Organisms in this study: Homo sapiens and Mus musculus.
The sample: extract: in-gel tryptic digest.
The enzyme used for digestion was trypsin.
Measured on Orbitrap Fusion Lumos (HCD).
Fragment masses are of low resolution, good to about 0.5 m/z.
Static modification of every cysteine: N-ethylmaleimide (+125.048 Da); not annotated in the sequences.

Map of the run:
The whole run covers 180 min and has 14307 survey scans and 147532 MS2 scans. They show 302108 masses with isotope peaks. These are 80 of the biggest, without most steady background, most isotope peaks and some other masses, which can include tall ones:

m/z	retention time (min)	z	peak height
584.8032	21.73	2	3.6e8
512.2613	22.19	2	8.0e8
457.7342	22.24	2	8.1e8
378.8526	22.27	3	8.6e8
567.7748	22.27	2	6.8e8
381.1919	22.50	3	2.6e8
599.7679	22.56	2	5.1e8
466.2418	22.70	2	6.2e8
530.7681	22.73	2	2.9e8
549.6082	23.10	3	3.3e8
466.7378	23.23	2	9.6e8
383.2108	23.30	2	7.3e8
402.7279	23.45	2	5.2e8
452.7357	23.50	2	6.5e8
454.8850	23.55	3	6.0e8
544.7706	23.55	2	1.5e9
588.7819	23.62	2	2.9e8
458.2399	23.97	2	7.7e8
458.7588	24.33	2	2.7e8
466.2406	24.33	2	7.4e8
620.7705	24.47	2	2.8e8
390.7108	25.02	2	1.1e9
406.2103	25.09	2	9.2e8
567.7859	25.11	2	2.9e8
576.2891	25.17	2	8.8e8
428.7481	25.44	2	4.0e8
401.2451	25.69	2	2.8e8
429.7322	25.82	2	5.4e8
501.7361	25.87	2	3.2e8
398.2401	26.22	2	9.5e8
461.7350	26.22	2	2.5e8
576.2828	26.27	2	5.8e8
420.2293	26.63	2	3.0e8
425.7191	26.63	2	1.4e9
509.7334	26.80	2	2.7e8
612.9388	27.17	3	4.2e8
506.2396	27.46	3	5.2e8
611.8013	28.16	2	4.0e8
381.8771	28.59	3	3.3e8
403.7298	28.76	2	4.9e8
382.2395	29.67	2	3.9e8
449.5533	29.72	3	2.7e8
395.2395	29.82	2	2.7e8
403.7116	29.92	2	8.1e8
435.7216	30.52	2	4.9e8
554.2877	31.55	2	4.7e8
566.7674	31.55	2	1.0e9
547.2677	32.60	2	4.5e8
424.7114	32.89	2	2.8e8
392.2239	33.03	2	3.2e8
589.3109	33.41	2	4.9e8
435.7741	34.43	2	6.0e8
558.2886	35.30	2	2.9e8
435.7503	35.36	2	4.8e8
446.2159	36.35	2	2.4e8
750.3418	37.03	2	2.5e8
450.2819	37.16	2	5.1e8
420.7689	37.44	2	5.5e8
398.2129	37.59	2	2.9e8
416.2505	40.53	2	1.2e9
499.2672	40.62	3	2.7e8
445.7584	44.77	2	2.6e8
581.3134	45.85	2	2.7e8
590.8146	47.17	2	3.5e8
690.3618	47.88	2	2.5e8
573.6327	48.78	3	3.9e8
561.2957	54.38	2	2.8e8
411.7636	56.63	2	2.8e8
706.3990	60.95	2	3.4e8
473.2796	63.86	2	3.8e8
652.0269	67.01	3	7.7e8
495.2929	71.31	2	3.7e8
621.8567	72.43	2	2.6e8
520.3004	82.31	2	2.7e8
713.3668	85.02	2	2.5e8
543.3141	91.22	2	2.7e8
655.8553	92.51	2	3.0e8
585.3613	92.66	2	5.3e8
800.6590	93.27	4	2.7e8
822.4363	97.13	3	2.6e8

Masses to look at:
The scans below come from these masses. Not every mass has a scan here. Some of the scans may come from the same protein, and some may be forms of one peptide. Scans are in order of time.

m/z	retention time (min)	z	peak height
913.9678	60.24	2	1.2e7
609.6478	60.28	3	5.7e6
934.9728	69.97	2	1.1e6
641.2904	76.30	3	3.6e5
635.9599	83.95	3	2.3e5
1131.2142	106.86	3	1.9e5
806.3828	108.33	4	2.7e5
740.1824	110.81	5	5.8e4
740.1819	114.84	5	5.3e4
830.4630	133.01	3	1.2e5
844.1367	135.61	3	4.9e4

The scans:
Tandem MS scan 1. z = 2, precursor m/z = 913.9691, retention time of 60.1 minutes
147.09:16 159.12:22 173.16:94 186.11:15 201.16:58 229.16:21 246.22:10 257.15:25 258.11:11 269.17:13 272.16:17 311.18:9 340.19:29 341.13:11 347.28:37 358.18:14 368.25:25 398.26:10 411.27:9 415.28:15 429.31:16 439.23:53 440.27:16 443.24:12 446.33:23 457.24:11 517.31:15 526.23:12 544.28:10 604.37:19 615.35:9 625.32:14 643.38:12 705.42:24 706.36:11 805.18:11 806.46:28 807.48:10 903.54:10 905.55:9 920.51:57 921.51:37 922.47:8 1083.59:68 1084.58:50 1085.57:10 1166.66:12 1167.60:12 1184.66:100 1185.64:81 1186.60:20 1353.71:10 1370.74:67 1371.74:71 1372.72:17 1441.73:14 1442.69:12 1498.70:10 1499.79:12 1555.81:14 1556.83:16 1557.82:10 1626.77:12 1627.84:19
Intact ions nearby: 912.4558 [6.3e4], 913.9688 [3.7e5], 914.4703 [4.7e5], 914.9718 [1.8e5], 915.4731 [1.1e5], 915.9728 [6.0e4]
Interpreted peaks:
147.09: y(1)
246.22: y(2)
347.28: y(3)
446.33: y(4)
517.31: y(5)
604.37: y(6)
705.42: y(7)
806.46: y(8)
920.51: y(9)
1083.59: y(10)
1184.66: y(11)
1370.74: y(12)
1441.73: y(13)
1498.70: y(14)
1555.81: y(15)
1626.77: y(16)
201.16: b(2)
272.16: b(3)
457.24: b(6)
643.38: b(7)
229.16: y(2)-NH3
903.54: y(9)-NH3
1166.66: y(11)-H2O
311.18: b(4)-H2O
368.25: b(5)-H2O
439.23: b(6)-H2O
625.32: b(7)-H2O
173.16: a(2)
358.18: a(5)
615.35: a(7)
429.31: a(6) or y(4)-NH3
1353.71: y(12)-NH3 or a(14)
159.12: imm(W)
440.27: b(6)-H2O isotope
706.36: y(7) isotope
807.48: y(8) isotope
921.51: y(9) isotope
1084.58: y(10) isotope
1185.64: y(11) isotope
1371.74: y(12) isotope
1442.69: y(13) isotope
1556.83: y(15) isotope
Putative peptide: TVAGGAWTYNTTSAVTVK (confidence 0.99)
Protein: Large ribosomal subunit protein eL43 (RPL37A, P61513, Homo sapiens)

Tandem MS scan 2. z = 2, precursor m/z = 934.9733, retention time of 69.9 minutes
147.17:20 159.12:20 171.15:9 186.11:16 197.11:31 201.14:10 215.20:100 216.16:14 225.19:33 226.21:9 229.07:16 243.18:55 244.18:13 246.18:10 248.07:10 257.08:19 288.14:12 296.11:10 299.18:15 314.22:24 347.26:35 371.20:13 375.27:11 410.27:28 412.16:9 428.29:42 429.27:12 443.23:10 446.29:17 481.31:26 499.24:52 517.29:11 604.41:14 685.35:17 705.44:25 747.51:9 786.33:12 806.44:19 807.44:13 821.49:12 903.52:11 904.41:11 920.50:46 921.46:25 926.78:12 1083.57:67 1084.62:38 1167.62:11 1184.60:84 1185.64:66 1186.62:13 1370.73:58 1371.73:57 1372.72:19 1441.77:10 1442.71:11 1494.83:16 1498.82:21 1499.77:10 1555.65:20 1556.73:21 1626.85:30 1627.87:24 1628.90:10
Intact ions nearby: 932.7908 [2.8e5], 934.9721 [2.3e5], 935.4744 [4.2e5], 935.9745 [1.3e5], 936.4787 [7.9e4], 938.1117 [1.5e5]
Against scan 1, this peptide measures about 42.01 Da heavier. Recurring here: scan 1's y(8), y(9), y(10), y(11), y(12), y(13), y(14) and y(16). Shifted by that mass: that scan's b(2) to 243.18, b(3) to 314.22, b(6) to 499.24, b(7) to 685.35.
Interpreted peaks:
147.17: y(1)
246.18: y(2)
347.26: y(3)
446.29: y(4)
517.29: y(5)
604.41: y(6)
705.44: y(7)
806.44: y(8)
920.50: y(9)
1083.57: y(10)
1184.60: y(11)
1370.73: y(12)
1441.77: y(13)
1498.82: y(14)
1626.85: y(16)
243.18: b(2)
314.22: b(3)
371.20: b(4)
428.29: b(5)
499.24: b(6)
685.35: b(7)
786.33: b(8)
903.52: y(9)-NH3
1167.62: y(11)-NH3
225.19: b(2)-H2O
296.11: b(3)-H2O
410.27: b(5)-H2O
481.31: b(6)-H2O
215.20: a(2)
159.12: imm(W)
921.46: y(9) isotope
1084.62: y(10) isotope
1185.64: y(11) isotope
1371.73: y(12) isotope
1442.71: y(13) isotope
1499.77: y(14) isotope
1627.87: y(16) isotope
Putative peptide: [+42.0106]-TVAGGAWTYNTTSAVTVK (confidence 0.65)
Protein: Large ribosomal subunit protein eL43 (RPL37A, P61513, Homo sapiens), if the peptide is right

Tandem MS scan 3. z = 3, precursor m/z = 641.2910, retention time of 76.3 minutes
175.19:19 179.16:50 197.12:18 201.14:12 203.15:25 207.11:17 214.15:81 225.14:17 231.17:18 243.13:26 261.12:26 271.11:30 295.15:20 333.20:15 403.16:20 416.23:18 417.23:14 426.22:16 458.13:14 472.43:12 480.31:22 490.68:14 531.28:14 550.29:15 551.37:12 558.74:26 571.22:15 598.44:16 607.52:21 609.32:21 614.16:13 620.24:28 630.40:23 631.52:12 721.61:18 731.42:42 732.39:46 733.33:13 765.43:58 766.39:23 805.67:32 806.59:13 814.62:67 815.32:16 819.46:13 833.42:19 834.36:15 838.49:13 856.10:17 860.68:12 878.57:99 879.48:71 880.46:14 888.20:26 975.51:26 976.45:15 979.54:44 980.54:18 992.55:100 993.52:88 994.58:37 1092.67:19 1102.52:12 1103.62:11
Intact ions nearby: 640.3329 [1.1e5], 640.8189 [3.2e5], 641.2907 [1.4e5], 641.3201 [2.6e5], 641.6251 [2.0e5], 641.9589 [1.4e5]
Interpreted peaks:
175.19: y(1)
333.20: y(3)
480.31: y(4)
609.32: y(5)
765.43: y(7)
878.57: y(8)
979.54: y(9)
558.74: y(10)^2
607.52: y(11)^2
721.61: y(12)^2
814.62: y(14)^2
888.20: y(15)^2
295.15: b(2)
472.43: b(7)^2
766.39: y(7) isotope
879.48: y(8) isotope
980.54: y(9) isotope
Putative peptide: FM[+15.9949]ADCPHTIGVEFGTR (confidence 0.99)
Protein: Ras-related protein Rab-14 (RAB14, P61106, Homo sapiens)

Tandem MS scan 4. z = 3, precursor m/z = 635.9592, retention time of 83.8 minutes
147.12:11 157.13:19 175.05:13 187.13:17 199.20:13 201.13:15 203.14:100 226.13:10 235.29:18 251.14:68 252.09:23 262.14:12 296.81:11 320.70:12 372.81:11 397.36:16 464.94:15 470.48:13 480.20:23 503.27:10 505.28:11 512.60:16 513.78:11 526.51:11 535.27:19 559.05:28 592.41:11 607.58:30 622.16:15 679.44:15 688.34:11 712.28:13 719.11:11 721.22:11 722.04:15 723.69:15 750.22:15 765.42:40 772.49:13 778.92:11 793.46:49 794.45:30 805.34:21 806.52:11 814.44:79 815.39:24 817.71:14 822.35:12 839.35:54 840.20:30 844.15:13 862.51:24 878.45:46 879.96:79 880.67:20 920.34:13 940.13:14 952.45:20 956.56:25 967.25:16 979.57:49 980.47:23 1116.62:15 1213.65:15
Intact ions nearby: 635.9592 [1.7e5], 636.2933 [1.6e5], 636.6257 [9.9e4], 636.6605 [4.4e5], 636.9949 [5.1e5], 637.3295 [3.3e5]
Relative to scan 3, the neutral mass is about 16.00 Da lighter. The peaks in common include scan 3's y(4), y(7), y(8), y(9), y(10)^2, y(11)^2, y(12)^2 and y(14)^2. Shifted by that mass, divided by the ion's charge: that scan's y(15)^2 to 879.96.
Interpreted peaks:
175.05: y(1)
480.20: y(4)
765.42: y(7)
878.45: y(8)
979.57: y(9)
1116.62: y(10)
559.05: y(10)^2
1213.65: y(11)
607.58: y(11)^2
721.22: y(12)^2
778.92: y(13)^2
814.44: y(14)^2
879.96: y(15)^2
157.13: y(1)-H2O
251.14: a(2)
980.47: y(9) isotope
Putative peptide: FMADCPHTIGVEFGTR (confidence 0.99)
Protein: Ras-related protein Rab-14 (RAB14, P61106, Homo sapiens)

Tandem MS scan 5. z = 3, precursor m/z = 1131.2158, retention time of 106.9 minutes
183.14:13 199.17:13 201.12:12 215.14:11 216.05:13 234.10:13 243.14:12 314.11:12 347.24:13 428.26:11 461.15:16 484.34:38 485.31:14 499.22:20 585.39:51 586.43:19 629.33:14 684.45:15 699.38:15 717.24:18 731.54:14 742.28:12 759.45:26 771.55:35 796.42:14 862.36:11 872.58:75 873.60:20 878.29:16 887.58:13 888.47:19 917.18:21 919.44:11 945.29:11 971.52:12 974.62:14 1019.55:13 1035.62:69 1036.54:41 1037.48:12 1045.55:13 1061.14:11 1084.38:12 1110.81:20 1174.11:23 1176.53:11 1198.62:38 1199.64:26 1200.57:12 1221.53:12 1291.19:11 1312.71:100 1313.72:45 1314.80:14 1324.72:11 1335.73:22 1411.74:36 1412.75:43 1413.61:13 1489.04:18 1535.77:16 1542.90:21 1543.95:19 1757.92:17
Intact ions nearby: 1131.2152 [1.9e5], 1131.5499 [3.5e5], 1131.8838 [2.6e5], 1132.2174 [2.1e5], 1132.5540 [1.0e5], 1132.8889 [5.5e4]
Interpreted peaks:
484.34: y(4)
585.39: y(5)
684.45: y(6)
771.55: y(7)
872.58: y(8)
1035.62: y(9)
1198.62: y(10)
1312.71: y(11)
1411.74: y(12)
1542.90: y(13)
1757.92: y(15)
428.26: b(4)
499.22: b(5)
759.45: b(7)
888.47: b(8)
1019.55: b(9)
629.33: b(6)-NH3
1535.77: a(14)
485.31: y(4) isotope
586.43: y(5) isotope
873.60: y(8) isotope
1036.54: y(9) isotope
1199.64: y(10) isotope
1313.72: y(11) isotope
1543.95: y(13) isotope
Putative peptide: GKNQAFIEMNTEEAANTMVNYYTSVTPVLR (confidence 0.99)
Protein: Polypyrimidine tract-binding protein 1 (PTBP1, P26599, Homo sapiens)

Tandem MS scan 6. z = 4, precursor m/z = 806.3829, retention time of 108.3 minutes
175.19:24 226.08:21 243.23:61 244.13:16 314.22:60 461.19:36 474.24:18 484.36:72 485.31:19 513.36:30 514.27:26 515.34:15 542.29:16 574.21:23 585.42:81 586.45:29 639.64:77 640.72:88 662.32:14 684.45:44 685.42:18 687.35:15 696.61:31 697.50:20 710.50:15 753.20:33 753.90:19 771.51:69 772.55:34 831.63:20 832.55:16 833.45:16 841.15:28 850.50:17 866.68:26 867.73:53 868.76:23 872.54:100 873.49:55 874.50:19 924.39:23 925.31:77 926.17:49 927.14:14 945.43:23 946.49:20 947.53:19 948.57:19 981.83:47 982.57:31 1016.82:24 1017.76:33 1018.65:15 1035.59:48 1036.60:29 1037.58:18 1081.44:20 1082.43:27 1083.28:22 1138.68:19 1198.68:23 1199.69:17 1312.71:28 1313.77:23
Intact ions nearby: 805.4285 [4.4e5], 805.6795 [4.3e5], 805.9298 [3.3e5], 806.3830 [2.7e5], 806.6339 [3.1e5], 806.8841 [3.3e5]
Compared with scan 5, the neutral mass is about 169.12 Da lighter. The peaks in common include scan 5's y(4), y(5), y(6), y(7), y(8), y(9), y(10) and y(11). Shifted by that mass: that scan's b(9) to 850.50 (b(7) here).
Interpreted peaks:
175.19: y(1)
484.36: y(4)
585.42: y(5)
684.45: y(6)
771.51: y(7)
872.54: y(8)
1035.59: y(9)
1198.68: y(10)
1312.71: y(11)
243.23: b(2)
314.22: b(3)
461.19: b(4)
574.21: b(5)
850.50: b(7)
662.32: b(11)^2
841.15: b(15)^2
226.08: b(2)-NH3
833.45: b(7)-NH3
485.31: y(4) isotope
586.45: y(5) isotope
685.42: y(6) isotope
772.55: y(7) isotope
873.49: y(8) isotope
1036.60: y(9) isotope
1199.69: y(10) isotope
1313.77: y(11) isotope
Putative peptide: NQAFIEM[+15.9949]NTEEAANTMVNYYTSVTPVLR (confidence 0.80); or NQAFIEMNTEEAANTM[+15.9949]VNYYTSVTPVLR (confidence 0.20)
The doubt is over which residue is modified.
Protein: Polypyrimidine tract-binding protein 1 (PTBP1, P26599, Homo sapiens)

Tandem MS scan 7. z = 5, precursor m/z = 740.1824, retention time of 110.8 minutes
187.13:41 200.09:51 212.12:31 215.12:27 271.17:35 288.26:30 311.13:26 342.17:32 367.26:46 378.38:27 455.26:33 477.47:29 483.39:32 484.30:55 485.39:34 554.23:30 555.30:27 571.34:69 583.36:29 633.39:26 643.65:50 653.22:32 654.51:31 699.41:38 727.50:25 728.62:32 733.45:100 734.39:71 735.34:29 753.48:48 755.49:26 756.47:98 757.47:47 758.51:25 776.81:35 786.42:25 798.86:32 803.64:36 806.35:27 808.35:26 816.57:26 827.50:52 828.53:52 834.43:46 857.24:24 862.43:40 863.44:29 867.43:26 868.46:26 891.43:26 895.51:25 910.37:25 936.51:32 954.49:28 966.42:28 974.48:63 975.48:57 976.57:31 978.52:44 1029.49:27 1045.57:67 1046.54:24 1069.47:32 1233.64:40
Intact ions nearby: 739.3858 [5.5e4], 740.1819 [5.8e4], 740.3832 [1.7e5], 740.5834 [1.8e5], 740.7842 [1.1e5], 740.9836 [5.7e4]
Interpreted peaks:
288.26: y(2)
484.30: y(4)
571.34: y(5)
699.41: y(6)
756.47: y(7)
827.50: y(8)
974.48: y(9)
1045.57: y(10)
1233.64: y(12)
910.37: y(19)^2
200.09: b(2)
271.17: b(3)
342.17: b(4)
455.26: b(5)
583.36: b(6)
753.48: b(8)
867.43: b(9)
954.49: b(10)
895.51: b(19)-H2O^2
936.51: b(10)-H2O or y(20)-H2O^2
757.47: y(7) isotope
1046.54: y(10) isotope
Putative peptide: AQAALQAVNSVQSGNLALAASAAAVDAGMAM[+15.9949]AGQSPVLR (confidence 0.95)
Protein: Polypyrimidine tract-binding protein 1 (PTBP1, P26599, Homo sapiens)

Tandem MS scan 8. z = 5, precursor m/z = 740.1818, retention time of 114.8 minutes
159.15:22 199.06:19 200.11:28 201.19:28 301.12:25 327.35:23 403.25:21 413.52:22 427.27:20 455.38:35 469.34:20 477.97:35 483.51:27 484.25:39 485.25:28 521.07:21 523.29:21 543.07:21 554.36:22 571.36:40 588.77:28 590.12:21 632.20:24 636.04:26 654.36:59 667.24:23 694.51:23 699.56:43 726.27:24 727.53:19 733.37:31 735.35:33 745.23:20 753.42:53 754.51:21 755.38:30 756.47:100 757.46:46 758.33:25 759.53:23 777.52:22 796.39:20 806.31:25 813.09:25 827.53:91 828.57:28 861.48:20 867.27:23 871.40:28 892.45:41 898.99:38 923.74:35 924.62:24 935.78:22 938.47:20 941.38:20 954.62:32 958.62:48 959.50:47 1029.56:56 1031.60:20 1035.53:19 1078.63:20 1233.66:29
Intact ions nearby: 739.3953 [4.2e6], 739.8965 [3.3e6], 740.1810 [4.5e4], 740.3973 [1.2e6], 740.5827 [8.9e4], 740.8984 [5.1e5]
The same precursor as scan 7, but 4 min later. A modification may sit on another residue here, which would move the fragments between the two sites. Recurring here: that scan's b(8), b(10), y(4), y(5), y(6), y(7), y(8) and y(12).
Interpreted peaks:
484.25: y(4)
571.36: y(5)
699.56: y(6)
756.47: y(7)
827.53: y(8)
958.62: y(9)
1029.56: y(10)
1233.66: y(12)
200.11: b(2)
455.38: b(5)
654.36: b(7)
753.42: b(8)
954.62: b(10)
477.97: b(10)^2
554.36: y(5)-NH3
1035.53: b(11)-H2O
427.27: a(5)
754.51: b(8) isotope
757.46: y(7) isotope
828.57: y(8) isotope
Putative peptide: AQAALQAVNSVQSGNLALAASAAAVDAGM[+15.9949]AMAGQSPVLR (confidence 0.90)
Protein: Polypyrimidine tract-binding protein 1 (PTBP1, P26599, Homo sapiens)

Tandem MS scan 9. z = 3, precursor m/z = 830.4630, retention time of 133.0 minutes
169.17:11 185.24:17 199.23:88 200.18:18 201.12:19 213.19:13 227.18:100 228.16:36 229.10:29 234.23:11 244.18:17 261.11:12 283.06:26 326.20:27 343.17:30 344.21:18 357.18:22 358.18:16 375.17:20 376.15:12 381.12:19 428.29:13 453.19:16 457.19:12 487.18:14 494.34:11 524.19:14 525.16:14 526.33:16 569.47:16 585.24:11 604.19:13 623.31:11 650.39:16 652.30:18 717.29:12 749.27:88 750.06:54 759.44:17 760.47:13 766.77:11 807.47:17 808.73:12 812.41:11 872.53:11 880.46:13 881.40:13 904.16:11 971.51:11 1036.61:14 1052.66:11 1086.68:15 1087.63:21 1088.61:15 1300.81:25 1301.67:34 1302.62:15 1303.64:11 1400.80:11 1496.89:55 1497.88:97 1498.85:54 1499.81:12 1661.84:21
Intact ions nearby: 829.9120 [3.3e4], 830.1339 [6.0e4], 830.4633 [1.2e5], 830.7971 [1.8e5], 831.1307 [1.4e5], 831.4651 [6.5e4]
Interpreted peaks:
234.23: y(2)
381.12: y(3)
494.34: y(4)
759.44: y(6)
872.53: y(7)
971.51: y(8)
1086.68: y(9)
1300.81: y(11)
1496.89: y(13)
749.27: y(13)^2
904.16: y(15)^2
227.18: b(2)
326.20: b(3)
812.41: b(7)-H2O
199.23: a(2)
Putative peptide: IIVEN[+0.9840]LFYPVTLDVLHQIFSK (confidence 0.40); or IIVENLFYPVTLDVLHQ[+0.9840]IFSK (confidence 0.25); or IIVENLFYPVTLDVLHQIFSK at M+1 (confidence 0.15)
Protein: Polypyrimidine tract-binding protein 1 (PTBP1, P26599, Homo sapiens)

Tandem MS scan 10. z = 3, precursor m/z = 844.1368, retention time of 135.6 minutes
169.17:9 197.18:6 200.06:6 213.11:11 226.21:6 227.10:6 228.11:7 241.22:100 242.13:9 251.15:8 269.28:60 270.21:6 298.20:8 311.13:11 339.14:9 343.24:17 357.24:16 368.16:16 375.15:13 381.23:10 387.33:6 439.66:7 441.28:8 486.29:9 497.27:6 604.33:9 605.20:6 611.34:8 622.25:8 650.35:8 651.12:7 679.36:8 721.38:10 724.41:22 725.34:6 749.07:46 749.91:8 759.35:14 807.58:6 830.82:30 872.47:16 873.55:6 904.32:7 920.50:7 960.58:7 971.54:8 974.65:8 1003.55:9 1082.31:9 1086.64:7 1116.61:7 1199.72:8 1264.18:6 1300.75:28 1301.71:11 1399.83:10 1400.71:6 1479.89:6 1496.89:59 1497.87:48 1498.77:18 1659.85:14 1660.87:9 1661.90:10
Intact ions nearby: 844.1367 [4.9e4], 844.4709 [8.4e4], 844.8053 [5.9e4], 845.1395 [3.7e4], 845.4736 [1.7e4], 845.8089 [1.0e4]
Interpreted peaks:
381.23: y(3)
622.25: y(5)
759.35: y(6)
872.47: y(7)
971.54: y(8)
486.29: y(8)^2
1086.64: y(9)
1199.72: y(10)
1300.75: y(11)
1399.83: y(12)
1496.89: y(13)
749.07: y(13)^2
1659.85: y(14)
830.82: y(14)^2
904.32: y(15)^2
960.58: y(16)^2
1082.31: y(18)^2
269.28: b(2)
368.16: b(3)
497.27: b(4)
611.34: b(5)
724.41: b(6)
604.33: y(5)-H2O
1479.89: y(13)-NH3
251.15: b(2)-H2O
241.22: a(2)
725.34: b(6) isotope
873.55: y(7) isotope
1301.71: y(11) isotope
1400.71: y(12) isotope
1497.87: y(13) isotope
1660.87: y(14) isotope
Putative peptide: [+42.0106]-IIVENLFYPVTLDVLHQIFSK (confidence 0.85)
Protein: Polypyrimidine tract-binding protein 1 (PTBP1, P26599, Homo sapiens)

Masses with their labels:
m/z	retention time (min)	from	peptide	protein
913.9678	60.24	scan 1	TVAGGAWTYNTTSAVTVK	RPL37A
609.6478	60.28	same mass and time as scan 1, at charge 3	TVAGGAWTYNTTSAVTVK	RPL37A
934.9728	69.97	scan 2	[+42.0106]-TVAGGAWTYNTTSAVTVK (uncertain)	RPL37A, if the peptide is right
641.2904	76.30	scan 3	FM[+15.9949]ADCPHTIGVEFGTR	RAB14
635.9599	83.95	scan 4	FMADCPHTIGVEFGTR	RAB14
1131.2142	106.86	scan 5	GKNQAFIEMNTEEAANTMVNYYTSVTPVLR	PTBP1
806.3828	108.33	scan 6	NQAFIEM[+15.9949]NTEEAANTMVNYYTSVTPVLR (site uncertain)	PTBP1
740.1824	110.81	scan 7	AQAALQAVNSVQSGNLALAASAAAVDAGMAM[+15.9949]AGQSPVLR	PTBP1
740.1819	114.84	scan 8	AQAALQAVNSVQSGNLALAASAAAVDAGM[+15.9949]AMAGQSPVLR	PTBP1
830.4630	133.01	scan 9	IIVEN[+0.9840]LFYPVTLDVLHQIFSK (modification uncertain)	PTBP1
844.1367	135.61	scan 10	[+42.0106]-IIVENLFYPVTLDVLHQIFSK	PTBP1

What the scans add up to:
- Scans 5, 6, 7, 8, 9 and 10: 4 peptides of Polypyrimidine tract-binding protein 1 (PTBP1, P26599, Homo sapiens). These scans cover residues 93-122 and 147-206 of its 557 residues.